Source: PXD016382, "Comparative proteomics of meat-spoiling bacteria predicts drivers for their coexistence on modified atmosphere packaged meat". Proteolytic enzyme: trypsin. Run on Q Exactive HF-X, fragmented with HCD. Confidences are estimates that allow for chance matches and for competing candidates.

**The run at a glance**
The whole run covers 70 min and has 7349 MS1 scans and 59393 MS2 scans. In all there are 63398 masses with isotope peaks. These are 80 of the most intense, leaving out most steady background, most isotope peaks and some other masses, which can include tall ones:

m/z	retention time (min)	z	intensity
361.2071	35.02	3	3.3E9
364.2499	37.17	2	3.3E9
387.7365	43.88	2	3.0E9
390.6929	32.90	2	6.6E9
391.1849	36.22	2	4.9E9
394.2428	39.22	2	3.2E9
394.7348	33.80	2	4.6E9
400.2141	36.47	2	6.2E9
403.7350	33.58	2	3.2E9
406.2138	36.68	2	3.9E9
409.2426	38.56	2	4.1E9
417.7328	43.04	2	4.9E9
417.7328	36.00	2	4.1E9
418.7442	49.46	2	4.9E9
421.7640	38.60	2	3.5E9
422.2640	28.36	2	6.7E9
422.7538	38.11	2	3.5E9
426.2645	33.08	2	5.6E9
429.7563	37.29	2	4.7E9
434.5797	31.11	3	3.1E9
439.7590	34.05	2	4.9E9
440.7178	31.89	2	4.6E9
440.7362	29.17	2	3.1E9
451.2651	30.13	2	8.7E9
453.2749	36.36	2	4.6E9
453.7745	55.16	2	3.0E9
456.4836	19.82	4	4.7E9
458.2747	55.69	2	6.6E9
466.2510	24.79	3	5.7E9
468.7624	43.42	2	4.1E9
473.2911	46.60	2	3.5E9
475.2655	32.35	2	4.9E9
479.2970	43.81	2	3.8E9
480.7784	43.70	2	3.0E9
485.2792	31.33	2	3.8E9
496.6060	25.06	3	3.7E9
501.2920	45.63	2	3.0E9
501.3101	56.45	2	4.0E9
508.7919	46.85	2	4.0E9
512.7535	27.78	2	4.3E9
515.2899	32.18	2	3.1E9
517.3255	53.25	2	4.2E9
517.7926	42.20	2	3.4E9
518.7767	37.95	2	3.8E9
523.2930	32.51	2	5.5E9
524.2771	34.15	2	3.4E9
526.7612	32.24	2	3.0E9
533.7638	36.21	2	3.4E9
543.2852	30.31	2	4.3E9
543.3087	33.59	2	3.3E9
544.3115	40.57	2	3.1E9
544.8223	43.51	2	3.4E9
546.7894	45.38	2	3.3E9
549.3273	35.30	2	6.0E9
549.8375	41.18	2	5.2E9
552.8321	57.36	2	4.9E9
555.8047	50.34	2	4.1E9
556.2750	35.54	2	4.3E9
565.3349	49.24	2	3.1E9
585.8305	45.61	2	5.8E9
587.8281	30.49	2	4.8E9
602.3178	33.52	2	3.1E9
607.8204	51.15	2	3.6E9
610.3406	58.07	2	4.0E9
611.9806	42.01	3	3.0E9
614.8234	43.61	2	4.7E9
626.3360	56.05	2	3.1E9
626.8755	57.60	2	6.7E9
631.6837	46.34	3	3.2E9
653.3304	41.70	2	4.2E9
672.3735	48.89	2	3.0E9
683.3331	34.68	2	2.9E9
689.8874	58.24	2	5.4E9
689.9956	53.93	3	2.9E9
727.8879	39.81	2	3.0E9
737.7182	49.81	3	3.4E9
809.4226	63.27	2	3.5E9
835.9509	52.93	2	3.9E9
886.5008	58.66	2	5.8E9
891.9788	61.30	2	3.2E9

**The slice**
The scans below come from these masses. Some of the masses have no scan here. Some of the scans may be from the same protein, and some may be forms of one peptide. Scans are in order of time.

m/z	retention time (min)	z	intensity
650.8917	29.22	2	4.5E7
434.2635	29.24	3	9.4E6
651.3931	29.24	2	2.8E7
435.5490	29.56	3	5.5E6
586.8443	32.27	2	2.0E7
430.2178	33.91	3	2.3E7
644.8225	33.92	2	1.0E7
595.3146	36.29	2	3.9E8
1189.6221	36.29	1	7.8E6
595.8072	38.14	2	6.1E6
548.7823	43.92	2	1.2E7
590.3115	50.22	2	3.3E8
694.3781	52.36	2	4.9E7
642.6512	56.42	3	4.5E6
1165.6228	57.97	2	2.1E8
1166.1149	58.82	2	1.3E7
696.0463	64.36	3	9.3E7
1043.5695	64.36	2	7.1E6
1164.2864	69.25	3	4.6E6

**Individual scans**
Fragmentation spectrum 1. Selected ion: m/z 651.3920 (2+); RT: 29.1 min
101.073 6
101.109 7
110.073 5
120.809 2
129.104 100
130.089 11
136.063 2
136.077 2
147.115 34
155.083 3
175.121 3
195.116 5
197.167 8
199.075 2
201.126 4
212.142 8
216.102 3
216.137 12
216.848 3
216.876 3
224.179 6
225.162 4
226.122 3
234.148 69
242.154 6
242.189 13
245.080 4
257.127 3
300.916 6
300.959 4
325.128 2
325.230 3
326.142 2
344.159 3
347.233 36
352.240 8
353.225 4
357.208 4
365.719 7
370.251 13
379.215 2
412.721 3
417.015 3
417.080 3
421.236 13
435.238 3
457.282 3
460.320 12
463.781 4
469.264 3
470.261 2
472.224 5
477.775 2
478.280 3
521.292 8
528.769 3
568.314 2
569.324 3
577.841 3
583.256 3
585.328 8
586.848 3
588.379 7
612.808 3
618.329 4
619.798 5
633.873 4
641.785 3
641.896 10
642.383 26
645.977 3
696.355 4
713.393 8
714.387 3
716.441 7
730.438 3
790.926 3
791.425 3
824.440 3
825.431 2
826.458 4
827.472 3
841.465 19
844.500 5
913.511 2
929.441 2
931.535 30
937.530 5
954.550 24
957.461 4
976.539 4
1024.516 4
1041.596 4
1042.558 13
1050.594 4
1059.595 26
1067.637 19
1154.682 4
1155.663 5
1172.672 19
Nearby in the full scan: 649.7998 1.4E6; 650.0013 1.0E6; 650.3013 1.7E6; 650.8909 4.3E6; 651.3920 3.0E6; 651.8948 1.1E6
Plausible peptides:
#1 KLQSQQQILSK as its M+1 isotope 99%
From: Uncharacterized protein (C122C_0292, A0A9Q3XSN0)
Fragment annotation: 101.073 is Imm-Q | 101.109 is a1 | 129.104 is y1-18 | 130.089 is y1-17 | 147.115 is y1 | 201.126 is internal LS | 216.102 is internal QS | 216.137 is y2-18 | 224.179 is b2-18 | 225.162 is b2-17 | 234.148 is y2 | 242.154 is internal LQ | 242.189 is b2 | 257.127 is internal QQ | 344.159 is internal QSQ | 347.233 is y3 | 352.240 is b3-18 | 353.225 is b3-17 | 357.208 is b6(2+) | 370.251 is b3 | 412.721 is b7-17(2+) | 421.236 is b7(2+) | 457.282 is b4 | 460.320 is y4 | 469.264 is b8-17(2+) | 472.224 is internal QSQQ | 477.775 is b8(2+) | 478.280 is b8(2+) 13C | 521.292 is y9-18(2+) | 568.314 is b5-17 | 569.324 is b10-17(2+) | 577.841 is b10(2+) | 586.848 is y10(2+) | 588.379 is y5 | 642.383 is parent-17(2+) | 716.441 is y6 | 824.440 is b7-17 | 827.472 is y7-17 | 841.465 is b7 | 844.500 is y7 | 931.535 is y8 | 937.530 is b8-17 | 954.550 is b8 | 1042.558 is y9-17 | 1059.595 is y9 | 1067.637 is b9 | 1155.663 is y10-17 | 1172.672 is y10

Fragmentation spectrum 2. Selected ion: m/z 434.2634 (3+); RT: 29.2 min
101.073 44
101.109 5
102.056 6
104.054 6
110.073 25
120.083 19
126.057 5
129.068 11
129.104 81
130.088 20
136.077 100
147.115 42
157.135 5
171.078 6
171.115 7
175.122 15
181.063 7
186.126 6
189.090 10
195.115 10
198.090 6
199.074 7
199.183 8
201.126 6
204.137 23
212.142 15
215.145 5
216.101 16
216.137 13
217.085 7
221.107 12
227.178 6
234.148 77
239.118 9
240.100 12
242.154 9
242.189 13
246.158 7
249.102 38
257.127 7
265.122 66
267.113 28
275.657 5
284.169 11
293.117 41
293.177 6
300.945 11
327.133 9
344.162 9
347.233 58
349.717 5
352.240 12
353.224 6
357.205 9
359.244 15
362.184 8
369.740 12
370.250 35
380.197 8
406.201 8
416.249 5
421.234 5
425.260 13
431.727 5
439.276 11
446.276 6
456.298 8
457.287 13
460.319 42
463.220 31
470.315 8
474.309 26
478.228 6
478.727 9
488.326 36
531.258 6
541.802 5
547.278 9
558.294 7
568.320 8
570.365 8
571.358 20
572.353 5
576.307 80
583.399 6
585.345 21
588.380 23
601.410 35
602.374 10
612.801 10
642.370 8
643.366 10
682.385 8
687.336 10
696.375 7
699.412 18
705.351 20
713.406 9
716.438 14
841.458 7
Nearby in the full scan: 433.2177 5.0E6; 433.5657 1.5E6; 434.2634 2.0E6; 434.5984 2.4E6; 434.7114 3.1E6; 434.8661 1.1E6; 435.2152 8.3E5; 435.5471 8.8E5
Plausible peptides:
#1 KLQSQQQILSK 99%
From: Uncharacterized protein (C122C_0292, A0A9Q3XSN0)
Fragment annotation: 101.073 is Imm-Q | 101.109 is a1 | 129.104 is y1-18 | 130.088 is y1-17 | 147.115 is y1 | 216.137 is y2-18 | 234.148 is y2 | 242.189 is b2 | 284.169 is b5-18(2+) | 293.177 is b5(2+) | 344.162 is internal QSQ | 347.233 is y3 | 349.717 is y6-18(2+) | 352.240 is b3-18 | 353.224 is b3-17 | 357.205 is b6(2+) | 370.250 is b3 | 421.234 is b7(2+) | 439.276 is b4-18 | 457.287 is b4 | 460.319 is y4 | 568.320 is b5-17 | 570.365 is y5-18 | 571.358 is y5-17 | 585.345 is b5 | 588.380 is y5 | 696.375 is b6-17 | 699.412 is y6-17 | 713.406 is b6 | 716.438 is y6 | 841.458 is b7
Further peaks fit a co-eluting peptide: YELGSDGK/2 at m/z 434.71, with 204.137 is y2 | 293.117 is b2 | 406.201 is b3 | 463.220 is y5 | 576.307 is y6 | 705.351 is y7

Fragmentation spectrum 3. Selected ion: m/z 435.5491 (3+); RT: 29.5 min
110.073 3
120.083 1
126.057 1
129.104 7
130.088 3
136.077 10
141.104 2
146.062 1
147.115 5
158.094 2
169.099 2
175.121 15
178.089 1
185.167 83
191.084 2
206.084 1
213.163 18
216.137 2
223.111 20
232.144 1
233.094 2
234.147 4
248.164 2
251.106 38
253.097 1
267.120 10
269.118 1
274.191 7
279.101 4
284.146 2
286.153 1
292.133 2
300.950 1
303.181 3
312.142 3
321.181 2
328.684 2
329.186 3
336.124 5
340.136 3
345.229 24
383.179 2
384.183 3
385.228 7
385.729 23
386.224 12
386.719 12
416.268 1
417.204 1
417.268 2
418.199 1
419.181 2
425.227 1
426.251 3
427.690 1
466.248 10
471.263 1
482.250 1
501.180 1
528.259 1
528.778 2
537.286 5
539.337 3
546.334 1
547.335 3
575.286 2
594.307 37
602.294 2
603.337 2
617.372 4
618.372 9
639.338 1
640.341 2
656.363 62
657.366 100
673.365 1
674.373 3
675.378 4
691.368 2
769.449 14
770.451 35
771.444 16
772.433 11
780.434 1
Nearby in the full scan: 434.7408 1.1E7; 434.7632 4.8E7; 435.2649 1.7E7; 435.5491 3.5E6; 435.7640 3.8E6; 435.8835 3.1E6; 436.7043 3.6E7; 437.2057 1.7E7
Plausible peptides:
#1 TM(ox)DHLNTELSK 90%
From: Uncharacterized protein (C122C_0292, A0A9Q3XSN0)
Fragment annotation: 110.073 is Imm-H | 129.104 is y1-18 | 130.088 is y1-17 | 147.115 is y1 | 216.137 is y2-18 | 234.147 is y2 | 336.124 is a3 | 471.263 is y8(2+) | 501.180 is b4 | 528.778 is y9(2+) | 602.294 is y10(2+) | 673.365 is y6-18 | 691.368 is y6

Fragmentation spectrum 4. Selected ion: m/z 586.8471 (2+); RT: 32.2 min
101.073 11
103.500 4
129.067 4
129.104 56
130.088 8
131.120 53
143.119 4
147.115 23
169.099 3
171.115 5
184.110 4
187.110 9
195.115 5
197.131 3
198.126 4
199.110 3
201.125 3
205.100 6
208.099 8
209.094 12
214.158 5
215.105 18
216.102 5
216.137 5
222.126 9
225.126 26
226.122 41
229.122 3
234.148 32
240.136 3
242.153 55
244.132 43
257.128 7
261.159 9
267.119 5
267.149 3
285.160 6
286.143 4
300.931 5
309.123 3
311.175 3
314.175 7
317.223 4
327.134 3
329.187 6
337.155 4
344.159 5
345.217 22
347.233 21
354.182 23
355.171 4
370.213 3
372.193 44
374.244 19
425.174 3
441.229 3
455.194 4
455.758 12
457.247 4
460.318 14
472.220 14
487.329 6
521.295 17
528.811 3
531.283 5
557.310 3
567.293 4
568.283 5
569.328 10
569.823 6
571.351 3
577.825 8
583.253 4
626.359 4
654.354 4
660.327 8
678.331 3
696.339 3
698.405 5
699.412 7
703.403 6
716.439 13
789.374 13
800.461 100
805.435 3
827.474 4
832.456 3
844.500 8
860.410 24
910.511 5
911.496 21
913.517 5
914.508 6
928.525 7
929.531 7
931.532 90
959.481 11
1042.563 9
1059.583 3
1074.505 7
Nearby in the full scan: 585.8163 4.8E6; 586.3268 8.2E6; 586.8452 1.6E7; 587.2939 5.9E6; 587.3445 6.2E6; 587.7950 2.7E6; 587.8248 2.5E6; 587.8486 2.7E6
Compared with scan 2, this peptide measures about 128.09 Da lighter. Recurring here: scan 2's y1, y2, y3, y4 and y6. Shifted by that mass: that scan's b5 to 457.247 (b4 here).
Plausible peptides:
#1 LQSQQQILSK 90%
From: Uncharacterized protein (C122C_0292, A0A9Q3XSN0)
Fragment annotation: 101.073 is Imm-Q | 129.104 is y1-18 | 130.088 is y1-17 | 147.115 is y1 | 214.158 is a2 | 216.137 is y2-18 | 225.126 is b2-17 | 234.148 is y2 | 242.153 is b2 | 311.175 is b3-18 | 329.187 is b3 | 344.159 is internal QSQ | 347.233 is y3 | 370.213 is internal QQI | 457.247 is b4 | 460.318 is y4 | 472.220 is internal QSQQ | 521.295 is y9-18(2+) | 567.293 is b5-18 | 568.283 is b5-17 | 571.351 is y5-17 | 696.339 is b6-17 | 699.412 is y6-17 | 716.439 is y6 | 827.474 is y7-17 | 844.500 is y7 | 913.517 is y8-18 | 914.508 is y8-17 | 931.532 is y8 | 1042.563 is y9-17 | 1059.583 is y9
Further peaks fit a co-eluting peptide: VDVAEEADPTK/2 at m/z 587.29, with 215.105 is b2 | 314.175 is b3 | 345.217 is y3 | 531.283 is y5 | 660.327 is y6 | 789.374 is y7 | 860.410 is y8 | 959.481 is y9 | 1074.505 is y10

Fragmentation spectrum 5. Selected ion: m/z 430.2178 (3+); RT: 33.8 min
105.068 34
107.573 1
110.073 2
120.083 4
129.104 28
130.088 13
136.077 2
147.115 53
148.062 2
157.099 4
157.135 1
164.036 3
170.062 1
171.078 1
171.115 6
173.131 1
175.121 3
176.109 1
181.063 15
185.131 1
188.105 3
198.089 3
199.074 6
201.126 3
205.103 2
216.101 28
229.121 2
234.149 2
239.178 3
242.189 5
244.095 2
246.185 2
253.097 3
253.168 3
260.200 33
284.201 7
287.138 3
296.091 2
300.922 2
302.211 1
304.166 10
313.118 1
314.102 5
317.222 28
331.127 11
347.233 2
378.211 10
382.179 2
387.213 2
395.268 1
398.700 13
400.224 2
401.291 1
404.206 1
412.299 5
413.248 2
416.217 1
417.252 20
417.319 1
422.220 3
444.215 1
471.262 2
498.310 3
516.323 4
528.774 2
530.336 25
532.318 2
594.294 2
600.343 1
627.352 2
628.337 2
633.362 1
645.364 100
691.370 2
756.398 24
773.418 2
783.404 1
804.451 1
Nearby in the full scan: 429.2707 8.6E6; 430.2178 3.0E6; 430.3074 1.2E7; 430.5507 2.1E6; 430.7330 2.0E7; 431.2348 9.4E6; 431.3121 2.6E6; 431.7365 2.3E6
Relative to scan 3, the neutral mass is about 15.99 Da lighter. Shared peaks include scan 3's y1, y2, y6, y8(2+) and y9(2+). Moved by the same mass, divided by the ion's charge: that scan's y10(2+) to 594.294.
Plausible peptides:
#1 TMDHLNTELSK 90%
From: Uncharacterized protein (C122C_0292, A0A9Q3XSN0)
Fragment annotation: 110.073 is Imm-H | 129.104 is y1-18 | 130.088 is y1-17 | 147.115 is y1 | 205.103 is a2 | 234.149 is y2 | 347.233 is y3 | 471.262 is y8(2+) | 528.774 is y9(2+) | 594.294 is y10(2+) | 691.370 is y6 | 804.451 is y7
Further peaks fit a co-eluting peptide: SQDILRE/2 at m/z 430.73, with 148.062 is y1 | 216.101 is b2 | 304.166 is y2 | 331.127 is b3 | 417.252 is y3 | 444.215 is b4 | 530.336 is y4 | 645.364 is y5 | 773.418 is y6

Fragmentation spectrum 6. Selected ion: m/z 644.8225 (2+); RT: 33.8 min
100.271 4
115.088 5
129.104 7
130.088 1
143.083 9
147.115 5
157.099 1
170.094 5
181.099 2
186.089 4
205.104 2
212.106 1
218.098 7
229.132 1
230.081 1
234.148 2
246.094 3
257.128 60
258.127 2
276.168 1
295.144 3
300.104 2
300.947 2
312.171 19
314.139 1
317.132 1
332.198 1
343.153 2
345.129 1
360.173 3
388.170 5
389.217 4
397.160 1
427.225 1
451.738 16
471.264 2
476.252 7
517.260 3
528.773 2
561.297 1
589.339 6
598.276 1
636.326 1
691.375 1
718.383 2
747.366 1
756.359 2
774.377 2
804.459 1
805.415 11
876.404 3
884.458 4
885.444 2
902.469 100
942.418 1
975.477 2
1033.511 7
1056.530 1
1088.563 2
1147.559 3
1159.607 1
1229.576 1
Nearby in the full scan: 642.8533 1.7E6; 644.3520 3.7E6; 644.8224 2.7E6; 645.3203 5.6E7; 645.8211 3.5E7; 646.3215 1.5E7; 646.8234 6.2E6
Same neutral mass as scan 5, at another charge and at about the same time. The peaks in common include that scan's y1, y2, y6, y7, y8(2+) and y9(2+).
Plausible peptides:
#1 TMDHLNTELSK 90%
From: Uncharacterized protein (C122C_0292, A0A9Q3XSN0)
Fragment annotation: 129.104 is y1-18 | 130.088 is y1-17 | 147.115 is y1 | 205.104 is a2 | 234.148 is y2 | 471.264 is y8(2+) | 528.773 is y9(2+) | 598.276 is b5 | 691.375 is y6 | 804.459 is y7 | 942.418 is b8 | 1056.530 is y9
Further peaks fit a co-eluting peptide: AANMPSELSGGQK/2 at m/z 645.32, with 143.083 is b2 | 257.128 is b3 | 332.198 is y3 | 388.170 is b4 | 389.217 is y4 | 476.252 is y5 | 589.339 is y6 | 718.383 is y7 | 805.415 is y8 | 902.469 is y9 | 1033.511 is y10 | 1147.559 is y11

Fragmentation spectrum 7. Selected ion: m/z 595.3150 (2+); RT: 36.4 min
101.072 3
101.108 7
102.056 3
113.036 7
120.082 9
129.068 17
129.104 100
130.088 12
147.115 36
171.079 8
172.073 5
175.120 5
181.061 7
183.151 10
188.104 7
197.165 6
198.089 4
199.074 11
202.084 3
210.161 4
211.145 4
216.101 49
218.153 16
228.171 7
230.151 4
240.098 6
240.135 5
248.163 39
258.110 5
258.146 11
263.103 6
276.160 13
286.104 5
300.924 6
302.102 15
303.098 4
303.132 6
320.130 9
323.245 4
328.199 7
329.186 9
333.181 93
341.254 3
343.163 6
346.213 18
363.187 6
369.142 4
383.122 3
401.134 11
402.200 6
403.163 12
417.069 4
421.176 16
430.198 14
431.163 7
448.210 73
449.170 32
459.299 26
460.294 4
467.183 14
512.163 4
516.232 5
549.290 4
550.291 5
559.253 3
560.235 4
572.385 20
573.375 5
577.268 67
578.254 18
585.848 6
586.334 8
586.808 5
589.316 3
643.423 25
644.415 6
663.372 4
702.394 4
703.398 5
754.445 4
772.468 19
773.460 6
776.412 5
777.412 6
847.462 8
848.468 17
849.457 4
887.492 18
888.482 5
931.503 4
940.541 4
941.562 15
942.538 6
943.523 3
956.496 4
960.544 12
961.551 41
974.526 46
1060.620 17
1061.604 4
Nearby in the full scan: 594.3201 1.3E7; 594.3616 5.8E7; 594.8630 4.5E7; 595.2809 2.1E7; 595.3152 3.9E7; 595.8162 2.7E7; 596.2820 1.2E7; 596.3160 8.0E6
Plausible peptides:
#1 TNSDEALLQAK 99%
From: Glutamyl-tRNA(Gln) amidotransferase subunit A (gatA, A0ABM9VA41)
Fragment annotation: 101.072 is Imm-Q | 101.108 is Imm-K | 102.056 is Imm-E | 129.104 is y1-18 | 130.088 is y1-17 | 147.115 is y1 | 188.104 is a2 | 198.089 is b2-18 | 199.074 is b2-17 | 216.101 is b2 | 218.153 is y2 | 286.104 is b3-17 | 303.132 is b3 | 329.186 is y3-17 | 346.213 is y3 | 401.134 is b4-17 | 459.299 is y4 | 572.385 is y5 | 643.423 is y6 | 772.468 is y7 | 887.492 is y8 | 974.526 is y9

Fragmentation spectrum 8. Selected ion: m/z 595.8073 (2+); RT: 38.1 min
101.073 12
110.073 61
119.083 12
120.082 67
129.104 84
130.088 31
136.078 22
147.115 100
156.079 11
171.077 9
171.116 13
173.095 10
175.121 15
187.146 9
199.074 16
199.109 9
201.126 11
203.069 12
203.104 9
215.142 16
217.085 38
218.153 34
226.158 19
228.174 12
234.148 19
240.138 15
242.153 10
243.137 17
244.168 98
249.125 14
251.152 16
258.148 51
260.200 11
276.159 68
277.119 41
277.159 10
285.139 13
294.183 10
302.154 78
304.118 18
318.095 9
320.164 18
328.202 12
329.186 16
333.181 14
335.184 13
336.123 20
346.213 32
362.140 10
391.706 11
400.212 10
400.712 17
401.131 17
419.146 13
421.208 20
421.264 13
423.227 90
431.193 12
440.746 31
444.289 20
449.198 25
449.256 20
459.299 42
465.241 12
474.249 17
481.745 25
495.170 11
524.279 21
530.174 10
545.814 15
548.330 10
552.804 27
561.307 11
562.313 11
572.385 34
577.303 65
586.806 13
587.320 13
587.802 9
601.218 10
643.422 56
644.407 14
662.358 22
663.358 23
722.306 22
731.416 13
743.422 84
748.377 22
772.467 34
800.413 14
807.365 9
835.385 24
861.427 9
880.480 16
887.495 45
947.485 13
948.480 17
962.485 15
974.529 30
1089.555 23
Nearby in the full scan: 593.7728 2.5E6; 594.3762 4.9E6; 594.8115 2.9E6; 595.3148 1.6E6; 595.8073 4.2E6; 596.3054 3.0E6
Against scan 7, this peptide measures about 0.98 Da heavier. Shared peaks include that scan's y2, y3, y4, y5, y6, y7, y8 and y9. Shifted by that mass: scan 7's b2 to 217.085, b3 to 304.118.
Plausible peptides:
#1 TN(deam)SDEALLQAK 99%
From: Glutamyl-tRNA(Gln) amidotransferase subunit A (gatA, A0ABM9VA41)
Fragment annotation: 101.073 is Imm-Q | 129.104 is y1-18 | 130.088 is y1-17 | 147.115 is y1 | 199.074 is b2-18 | 201.126 is y2-17 | 217.085 is b2 | 218.153 is y2 | 304.118 is b3 | 318.095 is internal N(deam)SD | 328.202 is y3-18 | 329.186 is y3-17 | 346.213 is y3 | 401.131 is b4-18 | 419.146 is b4 | 459.299 is y4 | 572.385 is y5 | 586.806 is parent-18(2+) | 601.218 is b6-18 | 643.422 is y6 | 772.467 is y7 | 887.495 is y8 | 974.529 is y9 | 1089.555 is y10

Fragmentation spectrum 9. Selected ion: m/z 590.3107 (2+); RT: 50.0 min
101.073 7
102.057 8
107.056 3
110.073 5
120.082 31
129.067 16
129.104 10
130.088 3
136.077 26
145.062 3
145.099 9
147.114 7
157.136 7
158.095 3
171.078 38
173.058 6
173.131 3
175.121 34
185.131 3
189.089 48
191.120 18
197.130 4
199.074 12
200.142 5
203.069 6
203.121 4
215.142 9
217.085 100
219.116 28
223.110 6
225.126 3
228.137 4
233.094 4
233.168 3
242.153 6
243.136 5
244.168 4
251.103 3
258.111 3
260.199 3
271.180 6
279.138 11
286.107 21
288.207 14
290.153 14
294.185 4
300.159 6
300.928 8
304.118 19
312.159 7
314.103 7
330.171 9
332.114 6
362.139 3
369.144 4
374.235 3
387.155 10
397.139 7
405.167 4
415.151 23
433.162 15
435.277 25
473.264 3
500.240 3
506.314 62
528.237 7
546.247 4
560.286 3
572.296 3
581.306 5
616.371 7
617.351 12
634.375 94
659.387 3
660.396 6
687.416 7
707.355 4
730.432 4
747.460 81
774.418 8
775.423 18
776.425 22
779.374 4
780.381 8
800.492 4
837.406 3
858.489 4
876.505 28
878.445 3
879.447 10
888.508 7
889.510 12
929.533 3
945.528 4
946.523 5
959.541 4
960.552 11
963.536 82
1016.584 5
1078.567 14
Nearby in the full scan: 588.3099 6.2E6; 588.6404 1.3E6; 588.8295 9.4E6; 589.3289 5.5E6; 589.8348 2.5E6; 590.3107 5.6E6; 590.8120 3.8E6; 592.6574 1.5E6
Plausible peptides:
#1 TDSELQAFIR 99%
From: Glutamyl-tRNA(Gln) amidotransferase subunit A (gatA, A0ABM9VA41)
Fragment annotation: 101.073 is Imm-Q | 102.057 is Imm-E | 120.082 is Imm-F | 158.095 is y1-17 | 175.121 is y1 | 189.089 is a2 | 191.120 is internal AF-28 | 199.074 is b2-18 | 203.069 is internal DS | 215.142 is internal EL-28 | 217.085 is b2 | 219.116 is internal AF | 225.126 is internal EL-18 | 242.153 is internal LQ | 243.136 is internal EL | 271.180 is y2-17 | 286.107 is b3-18 | 288.207 is y2 | 304.118 is b3 | 312.159 is internal SEL-18 | 314.103 is internal DSE-18 | 330.171 is internal SEL | 332.114 is internal DSE | 374.235 is y6(2+) | 405.167 is a4 | 415.151 is b4-18 | 433.162 is b4 | 435.277 is y3 | 473.264 is y8-18(2+) | 506.314 is y4 | 528.237 is b5-18 | 546.247 is b5 | 581.306 is parent-18(2+) | 617.351 is y5-17 | 634.375 is y5 | 730.432 is y6-17 | 747.460 is y6 | 858.489 is y7-18 | 876.505 is y7 | 945.528 is y8-18 | 946.523 is y8-18 13C | 963.536 is y8 | 1078.567 is y9

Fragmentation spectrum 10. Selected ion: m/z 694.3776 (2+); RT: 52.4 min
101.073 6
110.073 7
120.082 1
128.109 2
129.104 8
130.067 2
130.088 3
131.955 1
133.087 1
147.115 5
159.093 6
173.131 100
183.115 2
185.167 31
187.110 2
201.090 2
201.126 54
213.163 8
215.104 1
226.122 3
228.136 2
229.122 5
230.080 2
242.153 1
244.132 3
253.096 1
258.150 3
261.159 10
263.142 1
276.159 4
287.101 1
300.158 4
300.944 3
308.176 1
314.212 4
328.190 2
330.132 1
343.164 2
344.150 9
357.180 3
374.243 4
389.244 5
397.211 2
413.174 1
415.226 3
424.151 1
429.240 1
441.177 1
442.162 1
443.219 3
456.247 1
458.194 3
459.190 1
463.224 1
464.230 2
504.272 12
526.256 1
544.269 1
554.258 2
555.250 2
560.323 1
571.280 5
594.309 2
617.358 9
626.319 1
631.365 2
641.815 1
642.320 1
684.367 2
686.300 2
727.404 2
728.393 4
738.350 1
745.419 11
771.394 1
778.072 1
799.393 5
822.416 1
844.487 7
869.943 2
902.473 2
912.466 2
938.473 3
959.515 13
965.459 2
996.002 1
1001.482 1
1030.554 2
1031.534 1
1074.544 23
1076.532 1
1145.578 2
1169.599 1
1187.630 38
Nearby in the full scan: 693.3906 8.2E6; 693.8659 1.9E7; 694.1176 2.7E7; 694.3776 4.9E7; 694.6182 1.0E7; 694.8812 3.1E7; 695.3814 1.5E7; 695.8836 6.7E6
Plausible peptides:
#1 TVLDDVQIDIEK 99%
From: Uncharacterized protein (C122C_0292, A0A9Q3XSN0)
Fragment annotation: 101.073 is Imm-Q | 129.104 is y1-18 | 130.088 is y1-17 | 147.115 is y1 | 173.131 is a2 | 183.115 is b2-18 | 185.167 is internal VL-28 | 187.110 is internal DV-28 | 201.126 is b2 | 213.163 is internal VL | 215.104 is internal DV | 228.136 is internal VQ | 229.122 is internal LD | 242.153 is internal QI | 258.150 is y2-18 | 276.159 is y2 | 314.212 is b3 | 328.190 is internal VLD | 330.132 is internal DDV | 343.164 is internal DVQ | 344.150 is internal LDD | 357.180 is internal QID | 389.244 is y3 | 429.240 is b4 | 443.219 is internal VLDD | 456.247 is internal DVQI | 458.194 is internal DDVQ | 504.272 is y4 | 526.256 is b5-18 | 544.269 is b5 | 617.358 is y5 | 727.404 is y6-18 | 728.393 is y6-17 | 745.419 is y6 | 771.394 is b7 | 844.487 is y7 | 959.515 is y8 | 1074.544 is y9 | 1187.630 is y10

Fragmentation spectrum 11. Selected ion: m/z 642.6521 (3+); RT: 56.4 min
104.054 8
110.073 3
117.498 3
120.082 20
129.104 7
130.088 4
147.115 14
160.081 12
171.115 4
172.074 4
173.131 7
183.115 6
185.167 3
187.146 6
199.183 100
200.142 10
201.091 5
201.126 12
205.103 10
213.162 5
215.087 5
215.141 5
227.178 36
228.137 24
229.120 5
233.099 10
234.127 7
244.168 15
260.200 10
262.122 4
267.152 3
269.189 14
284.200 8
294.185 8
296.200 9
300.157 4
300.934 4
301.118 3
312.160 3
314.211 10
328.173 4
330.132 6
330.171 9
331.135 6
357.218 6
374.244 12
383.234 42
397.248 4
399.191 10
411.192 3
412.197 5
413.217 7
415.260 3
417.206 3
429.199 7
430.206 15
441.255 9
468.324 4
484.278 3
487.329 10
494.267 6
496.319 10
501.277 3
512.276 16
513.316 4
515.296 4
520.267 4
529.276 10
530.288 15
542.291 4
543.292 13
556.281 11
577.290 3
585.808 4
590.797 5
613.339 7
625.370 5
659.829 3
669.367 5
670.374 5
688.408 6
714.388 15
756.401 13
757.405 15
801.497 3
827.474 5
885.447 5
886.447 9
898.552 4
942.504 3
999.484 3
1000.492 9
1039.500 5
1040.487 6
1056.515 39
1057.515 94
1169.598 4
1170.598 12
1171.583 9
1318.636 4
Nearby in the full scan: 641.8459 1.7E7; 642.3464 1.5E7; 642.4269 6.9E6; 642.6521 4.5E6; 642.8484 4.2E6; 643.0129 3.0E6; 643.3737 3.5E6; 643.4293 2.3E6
Plausible peptides:
#1 MTINFFDNDLTSLHEK as its M+1 isotope 98%
From: Glutamyl-tRNA(Gln) amidotransferase subunit A (gatA, A0ABM9VA41)
Fragment annotation: 104.054 is Imm-M | 110.073 is Imm-H | 120.082 is Imm-F | 129.104 is y1-18 | 130.088 is y1-17 | 147.115 is y1 | 205.103 is a2 | 215.087 is b2-18 | 233.099 is b2 | 328.173 is b3-18 | 413.217 is y3 | 520.267 is y9-17(2+) | 577.290 is y10-18(2+) | 613.339 is y5 | 659.829 is y11(2+) | 714.388 is y6 | 827.474 is y7 | 942.504 is y8 | 1171.583 is y10 | 1318.636 is y11

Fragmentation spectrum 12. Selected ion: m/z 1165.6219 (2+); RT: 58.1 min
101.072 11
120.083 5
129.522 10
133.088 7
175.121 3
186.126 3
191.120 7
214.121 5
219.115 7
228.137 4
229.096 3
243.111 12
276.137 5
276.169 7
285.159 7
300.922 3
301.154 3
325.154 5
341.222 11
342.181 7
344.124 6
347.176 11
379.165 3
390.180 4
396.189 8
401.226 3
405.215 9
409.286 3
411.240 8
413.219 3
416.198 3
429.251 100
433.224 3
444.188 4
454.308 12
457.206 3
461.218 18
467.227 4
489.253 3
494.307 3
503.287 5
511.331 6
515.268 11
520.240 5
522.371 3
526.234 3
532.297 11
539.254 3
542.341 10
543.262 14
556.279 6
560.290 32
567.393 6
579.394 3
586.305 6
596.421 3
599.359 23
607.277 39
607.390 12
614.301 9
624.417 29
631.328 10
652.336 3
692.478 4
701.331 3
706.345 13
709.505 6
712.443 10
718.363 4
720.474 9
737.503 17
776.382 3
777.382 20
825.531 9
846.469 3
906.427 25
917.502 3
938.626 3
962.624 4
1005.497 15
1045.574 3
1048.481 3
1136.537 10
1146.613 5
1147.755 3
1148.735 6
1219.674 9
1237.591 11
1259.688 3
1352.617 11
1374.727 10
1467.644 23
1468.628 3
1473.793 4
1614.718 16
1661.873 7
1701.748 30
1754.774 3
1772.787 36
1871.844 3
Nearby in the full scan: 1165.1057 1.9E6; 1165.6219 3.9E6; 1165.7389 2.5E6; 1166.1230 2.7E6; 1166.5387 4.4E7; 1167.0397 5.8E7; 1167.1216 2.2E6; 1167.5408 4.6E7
Plausible peptides:
#1 LVNNDISTVDLTQATLENIEK 90%
From: Glutamyl-tRNA(Gln) amidotransferase subunit A (gatA, A0ABM9VA41)
Fragment annotation: 101.072 is Imm-Q | 503.287 is y4 | 539.254 is b5-17 | 556.279 is b5 | 652.336 is b6-17 | 846.469 is y7 | 917.502 is y8 | 1146.613 is y10 | 1259.688 is y11 | 1374.727 is y12 | 1473.793 is y13 | 1661.873 is y15
Further peaks fit a co-eluting peptide: AFQNVASFDDTMVEAVSDETR/2 at m/z 1166.54, with 175.121 is y1 | 219.115 is b2 | 276.169 is y2 | 347.176 is b3 | 405.215 is y3 | 461.218 is b4 | 520.240 is y4 | 560.290 is b5 | 607.277 is y5 | 631.328 is b6 | 706.345 is y6 | 718.363 is b7 | 777.382 is y7 | 906.427 is y8 | 1005.497 is y9 | 1136.537 is y10 | 1237.591 is y11 | 1352.617 is y12 | 1467.644 is y13 | 1614.718 is y14 | 1701.748 is y15 | 1772.787 is y16 | 1871.844 is y17

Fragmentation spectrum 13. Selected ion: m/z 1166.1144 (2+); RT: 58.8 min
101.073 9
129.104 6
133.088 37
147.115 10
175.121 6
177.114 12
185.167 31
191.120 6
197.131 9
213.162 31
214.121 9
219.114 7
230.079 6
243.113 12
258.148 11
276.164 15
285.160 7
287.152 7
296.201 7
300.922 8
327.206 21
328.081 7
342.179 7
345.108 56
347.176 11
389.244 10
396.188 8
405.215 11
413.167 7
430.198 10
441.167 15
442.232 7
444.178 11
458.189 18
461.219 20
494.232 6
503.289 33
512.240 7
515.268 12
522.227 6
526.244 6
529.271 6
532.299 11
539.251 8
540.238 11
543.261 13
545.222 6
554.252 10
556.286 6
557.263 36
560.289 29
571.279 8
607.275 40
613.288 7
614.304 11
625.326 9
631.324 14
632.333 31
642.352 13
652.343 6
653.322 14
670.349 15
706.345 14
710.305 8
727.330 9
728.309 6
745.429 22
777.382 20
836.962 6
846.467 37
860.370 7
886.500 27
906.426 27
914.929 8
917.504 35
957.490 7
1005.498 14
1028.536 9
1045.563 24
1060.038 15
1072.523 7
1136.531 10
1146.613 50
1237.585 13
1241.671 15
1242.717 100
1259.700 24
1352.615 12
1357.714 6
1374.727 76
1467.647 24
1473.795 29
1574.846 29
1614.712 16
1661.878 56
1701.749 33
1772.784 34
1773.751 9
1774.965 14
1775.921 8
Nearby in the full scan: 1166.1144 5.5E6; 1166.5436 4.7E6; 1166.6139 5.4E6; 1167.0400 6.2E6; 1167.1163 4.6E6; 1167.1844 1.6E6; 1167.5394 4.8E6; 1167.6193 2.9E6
Against scan 12, this peptide measures about 0.98 Da heavier. Recurring here: scan 12's y4, y7, y8, y10, y11, y12, y13 and y15. Shifted by that mass: that scan's b5 to 557.263.
Plausible peptides:
#1 LVNN(deam)DISTVDLTQATLENIEK 90%
#2 LVN(deam)NDISTVDLTQATLENIEK 5%
The site of the modification is ambiguous.
From: Glutamyl-tRNA(Gln) amidotransferase subunit A (gatA, A0ABM9VA41)
Fragment annotation, assuming the first: 101.073 is Imm-Q | 129.104 is y1-18 | 147.115 is y1 | 185.167 is a2 | 213.162 is b2 | 214.121 is internal VN | 230.079 is internal NN(deam) | 258.148 is y2-18 | 327.206 is b3 | 345.108 is internal NN(deam)D | 389.244 is y3 | 442.232 is b4 | 444.178 is internal VNN(deam)D | 503.289 is y4 | 529.271 is a5 | 539.251 is b5-18 | 540.238 is b5-17 | 557.263 is b5 | 632.333 is y5 | 642.352 is a6 | 652.343 is b6-18 | 653.322 is b6-17 | 670.349 is b6 | 846.467 is y7 | 917.504 is y8 | 1028.536 is y9-17 | 1045.563 is y9 | 1060.038 is y19(2+) | 1072.523 is b10 | 1146.613 is y10 | 1259.700 is y11 | 1374.727 is y12 | 1473.795 is y13 | 1574.846 is y14 | 1661.878 is y15 | 1774.965 is y16

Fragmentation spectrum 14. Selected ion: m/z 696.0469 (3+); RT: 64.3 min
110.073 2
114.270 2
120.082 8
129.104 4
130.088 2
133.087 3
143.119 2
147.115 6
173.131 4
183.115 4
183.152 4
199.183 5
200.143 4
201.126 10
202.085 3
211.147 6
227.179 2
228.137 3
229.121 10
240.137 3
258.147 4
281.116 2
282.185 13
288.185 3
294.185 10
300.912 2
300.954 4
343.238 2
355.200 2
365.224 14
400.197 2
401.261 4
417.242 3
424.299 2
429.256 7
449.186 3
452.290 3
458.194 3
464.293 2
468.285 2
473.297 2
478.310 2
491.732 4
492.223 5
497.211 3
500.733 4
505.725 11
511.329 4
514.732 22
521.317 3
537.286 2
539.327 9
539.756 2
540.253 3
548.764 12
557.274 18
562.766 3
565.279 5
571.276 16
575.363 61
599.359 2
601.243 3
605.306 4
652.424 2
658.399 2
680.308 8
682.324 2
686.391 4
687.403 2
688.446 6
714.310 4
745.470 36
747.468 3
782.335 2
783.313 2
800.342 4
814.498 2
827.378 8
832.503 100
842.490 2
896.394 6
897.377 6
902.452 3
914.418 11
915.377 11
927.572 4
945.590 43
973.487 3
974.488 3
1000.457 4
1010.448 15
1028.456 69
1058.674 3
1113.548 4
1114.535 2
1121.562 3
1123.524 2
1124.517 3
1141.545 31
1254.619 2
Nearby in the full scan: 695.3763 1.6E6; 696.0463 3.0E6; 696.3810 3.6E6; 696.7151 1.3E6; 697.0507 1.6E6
Plausible peptides:
#1 IDAQHDFSNILSGLPLAFK 99%
From: Glutamyl-tRNA(Gln) amidotransferase subunit A (gatA, A0ABM9VA41)
Fragment annotation: 110.073 is Imm-H | 120.082 is Imm-F | 129.104 is y1-18 | 130.088 is y1-17 | 147.115 is y1 | 183.115 is y3(2+) | 183.152 is internal LP-28 | 199.183 is internal IL-28 | 200.143 is internal NI-28 | 201.126 is a2 | 202.085 is internal SN | 211.147 is internal LP | 227.179 is internal IL | 228.137 is internal NI | 229.121 is b2 | 240.137 is internal LSG-18 | 258.147 is internal LSG | 282.185 is internal PLA | 288.185 is y5(2+) | 294.185 is y2 | 355.200 is internal SGLP | 365.224 is y3 | 429.256 is internal PLAF | 464.293 is y9-18(2+) | 473.297 is y9(2+) | 478.310 is y4 | 505.725 is b9-18(2+) | 514.732 is b9(2+) | 537.286 is a5 | 562.766 is b10-17(2+) | 565.279 is b5 | 571.276 is b10(2+) | 575.363 is y5 | 680.308 is b6 | 688.446 is y6 | 745.470 is y7 | 814.498 is y8-18 | 827.378 is b7 | 832.503 is y8 | 896.394 is b8-18 | 897.377 is b8-17 | 914.418 is b8 | 927.572 is y9-18 | 945.590 is y9 | 1000.457 is a9 | 1010.448 is b9-18 | 1028.456 is b9 | 1058.674 is y10 | 1113.548 is a10 | 1123.524 is b10-18 | 1124.517 is b10-17 | 1141.545 is b10 | 1254.619 is b11

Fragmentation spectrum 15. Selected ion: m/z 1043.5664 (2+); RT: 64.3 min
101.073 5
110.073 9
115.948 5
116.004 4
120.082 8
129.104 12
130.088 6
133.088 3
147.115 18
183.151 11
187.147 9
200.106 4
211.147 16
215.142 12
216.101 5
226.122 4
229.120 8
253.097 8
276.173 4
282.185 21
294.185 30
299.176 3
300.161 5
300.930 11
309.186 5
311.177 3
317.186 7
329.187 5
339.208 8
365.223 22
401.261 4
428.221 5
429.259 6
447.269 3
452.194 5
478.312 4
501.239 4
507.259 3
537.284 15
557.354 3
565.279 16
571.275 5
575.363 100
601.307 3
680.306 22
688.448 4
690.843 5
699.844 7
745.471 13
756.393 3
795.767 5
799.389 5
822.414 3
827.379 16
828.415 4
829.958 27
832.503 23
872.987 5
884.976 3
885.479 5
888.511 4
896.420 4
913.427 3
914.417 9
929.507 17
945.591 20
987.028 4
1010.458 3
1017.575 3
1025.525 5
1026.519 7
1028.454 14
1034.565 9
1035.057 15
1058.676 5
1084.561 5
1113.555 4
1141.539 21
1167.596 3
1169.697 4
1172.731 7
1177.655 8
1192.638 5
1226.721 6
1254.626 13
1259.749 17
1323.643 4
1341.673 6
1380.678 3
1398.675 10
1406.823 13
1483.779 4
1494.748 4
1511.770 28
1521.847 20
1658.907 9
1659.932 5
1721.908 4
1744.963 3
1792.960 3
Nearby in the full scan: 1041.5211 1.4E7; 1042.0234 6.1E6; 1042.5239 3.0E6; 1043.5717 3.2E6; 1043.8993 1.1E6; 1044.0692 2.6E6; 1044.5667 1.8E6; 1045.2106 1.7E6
The same neutral mass as scan 14, in a different charge state and at about the same time. Shared peaks include scan 14's y3, y4, y5, y6, y7, y8, y9 and y10.
Plausible peptides:
#1 IDAQHDFSNILSGLPLAFK 99%
From: Glutamyl-tRNA(Gln) amidotransferase subunit A (gatA, A0ABM9VA41)
Fragment annotation: 101.073 is Imm-Q | 110.073 is Imm-H | 120.082 is Imm-F | 129.104 is y1-18 | 130.088 is y1-17 | 147.115 is y1 | 183.151 is internal LP-28 | 200.106 is internal AQ | 211.147 is internal LP | 229.120 is b2 | 253.097 is internal HD | 276.173 is y2-18 | 282.185 is internal PLA | 294.185 is y2 | 300.161 is b3 | 365.223 is y3 | 428.221 is b4 | 452.194 is internal DAQH | 478.312 is y4 | 537.284 is a5 | 565.279 is b5 | 571.275 is b10(2+) | 575.363 is y5 | 680.306 is b6 | 688.448 is y6 | 690.843 is b13-18(2+) | 699.844 is b13(2+) | 745.471 is y7 | 756.393 is b14(2+) | 799.389 is a7 | 827.379 is b7 | 829.958 is y15(2+) | 832.503 is y8 | 884.976 is y16-18(2+) | 885.479 is y16-17(2+) | 914.417 is b8 | 929.507 is y17(2+) | 945.591 is y9 | 987.028 is y18(2+) | 1010.458 is b9-18 | 1028.454 is b9 | 1034.565 is parent-18(2+) | 1035.057 is parent-17(2+) | 1058.676 is y10 | 1141.539 is b10 | 1172.731 is y11 | 1254.626 is b11 | 1259.749 is y12 | 1323.643 is b12-18 | 1341.673 is b12 | 1380.678 is b13-18 | 1398.675 is b13 | 1406.823 is y13 | 1483.779 is a14 | 1494.748 is b14-17 | 1511.770 is b14 | 1521.847 is y14 | 1658.907 is y15 | 1721.908 is b16 | 1792.960 is b17

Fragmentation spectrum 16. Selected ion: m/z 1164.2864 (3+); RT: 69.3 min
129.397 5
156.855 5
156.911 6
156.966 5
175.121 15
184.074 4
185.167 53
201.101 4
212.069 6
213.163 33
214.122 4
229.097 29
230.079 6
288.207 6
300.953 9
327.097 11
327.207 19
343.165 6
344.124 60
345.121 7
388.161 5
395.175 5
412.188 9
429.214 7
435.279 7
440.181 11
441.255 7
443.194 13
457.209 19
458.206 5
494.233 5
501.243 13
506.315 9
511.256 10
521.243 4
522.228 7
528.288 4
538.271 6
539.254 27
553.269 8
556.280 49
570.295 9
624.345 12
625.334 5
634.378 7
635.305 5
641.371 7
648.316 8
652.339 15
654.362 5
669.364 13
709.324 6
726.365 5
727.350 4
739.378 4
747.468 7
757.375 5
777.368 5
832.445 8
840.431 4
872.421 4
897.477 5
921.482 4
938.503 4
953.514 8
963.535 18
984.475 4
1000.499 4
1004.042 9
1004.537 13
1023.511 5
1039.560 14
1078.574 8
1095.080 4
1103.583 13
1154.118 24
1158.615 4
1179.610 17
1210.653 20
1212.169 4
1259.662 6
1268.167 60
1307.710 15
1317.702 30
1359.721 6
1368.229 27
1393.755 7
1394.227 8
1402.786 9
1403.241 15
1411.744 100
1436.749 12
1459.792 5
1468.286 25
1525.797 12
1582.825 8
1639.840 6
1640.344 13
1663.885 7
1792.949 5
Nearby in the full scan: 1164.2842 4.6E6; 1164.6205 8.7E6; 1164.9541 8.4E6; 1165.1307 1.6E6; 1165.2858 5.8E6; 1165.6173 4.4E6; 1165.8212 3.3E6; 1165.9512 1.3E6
Relative to scan 9, the neutral mass is about 2311.23 Da heavier. Shared peaks include scan 9's y1, y2, y3, y4, y5, y6, y8 and y9.
Plausible peptides:
#1 LVNNDISTVDLTQATLENIEKTDSELQAFIR 99%
From: Glutamyl-tRNA(Gln) amidotransferase subunit A (gatA, A0ABM9VA41)
Fragment annotation: 175.121 is y1 | 185.167 is a2 | 201.101 is internal NN-28 | 213.163 is b2 | 214.122 is internal VN | 229.097 is internal NN | 230.079 is internal ND | 288.207 is y2 | 327.207 is b3 | 343.165 is internal NDI | 344.124 is internal NND | 435.279 is y3 | 441.255 is b4 | 443.194 is internal VNND | 457.209 is internal NNDI | 506.315 is y4 | 528.288 is a5 | 538.271 is b5-18 | 539.254 is b5-17 | 556.280 is b5 | 634.378 is y5 | 641.371 is a6 | 652.339 is b6-17 | 654.362 is y11(2+) | 669.364 is b6 | 739.378 is b7-17 | 747.468 is y6 | 832.445 is y14(2+) | 840.431 is b8-17 | 938.503 is b9-18 | 953.514 is y16(2+) | 963.535 is y8 | 1004.042 is y17(2+) | 1004.537 is y17(2+) 13C | 1039.560 is y18(2+) | 1078.574 is y9 | 1095.080 is y19-17(2+) | 1103.583 is y19(2+) | 1154.118 is y20(2+) | 1158.615 is parent-17(3+) | 1179.610 is y10 | 1210.653 is y21(2+) | 1259.662 is y22-17(2+) | 1268.167 is y22(2+) | 1307.710 is y11 | 1317.702 is y23(2+) | 1359.721 is y24-17(2+) | 1368.229 is y24(2+) | 1403.241 is y25-17(2+) | 1411.744 is y25(2+) | 1436.749 is y12 | 1459.792 is y26-17(2+) | 1468.286 is y26(2+) | 1525.797 is y27(2+) | 1582.825 is y28(2+) | 1639.840 is y29(2+) | 1640.344 is y29(2+) 13C | 1663.885 is y14 | 1792.949 is y15

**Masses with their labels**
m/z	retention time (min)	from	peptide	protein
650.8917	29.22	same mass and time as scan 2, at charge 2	KLQSQQQILSK	Uncharacterized protein (A0A9Q3XSN0)
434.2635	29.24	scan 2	KLQSQQQILSK	Uncharacterized protein (A0A9Q3XSN0)
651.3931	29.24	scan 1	KLQSQQQILSK as its M+1 isotope	Uncharacterized protein (A0A9Q3XSN0)
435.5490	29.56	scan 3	TM(ox)DHLNTELSK	Uncharacterized protein (A0A9Q3XSN0)
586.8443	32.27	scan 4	LQSQQQILSK	Uncharacterized protein (A0A9Q3XSN0)
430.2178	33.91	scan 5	TMDHLNTELSK	Uncharacterized protein (A0A9Q3XSN0)
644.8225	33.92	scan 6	TMDHLNTELSK	Uncharacterized protein (A0A9Q3XSN0)
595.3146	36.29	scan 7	TNSDEALLQAK	gatA
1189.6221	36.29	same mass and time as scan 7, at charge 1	TNSDEALLQAK	gatA
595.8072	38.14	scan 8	TN(deam)SDEALLQAK	gatA
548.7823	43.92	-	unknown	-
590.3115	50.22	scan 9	TDSELQAFIR	gatA
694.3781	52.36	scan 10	TVLDDVQIDIEK	Uncharacterized protein (A0A9Q3XSN0)
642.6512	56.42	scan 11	MTINFFDNDLTSLHEK as its M+1 isotope	gatA
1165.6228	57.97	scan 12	LVNNDISTVDLTQATLENIEK	gatA
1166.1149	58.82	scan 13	LVNN(deam)DISTVDLTQATLENIEK (site uncertain)	gatA
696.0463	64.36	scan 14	IDAQHDFSNILSGLPLAFK	gatA
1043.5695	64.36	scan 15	IDAQHDFSNILSGLPLAFK	gatA
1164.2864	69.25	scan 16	LVNNDISTVDLTQATLENIEKTDSELQAFIR	gatA

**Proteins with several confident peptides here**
- Scans 1, 2, 3, 4, 5, 6 and 10: 4 peptides of Uncharacterized protein (C122C_0292, A0A9Q3XSN0). These scans cover residues 23-33, 40-51 and 66-76 of its 79 residues.
- Scans 7, 8, 9, 11, 12, 13, 14, 15 and 16: 6 peptides of Glutamyl-tRNA(Gln) amidotransferase subunit A (gatA, A0ABM9VA41). These scans cover residues 1-58 and 60-78 of its 488 residues.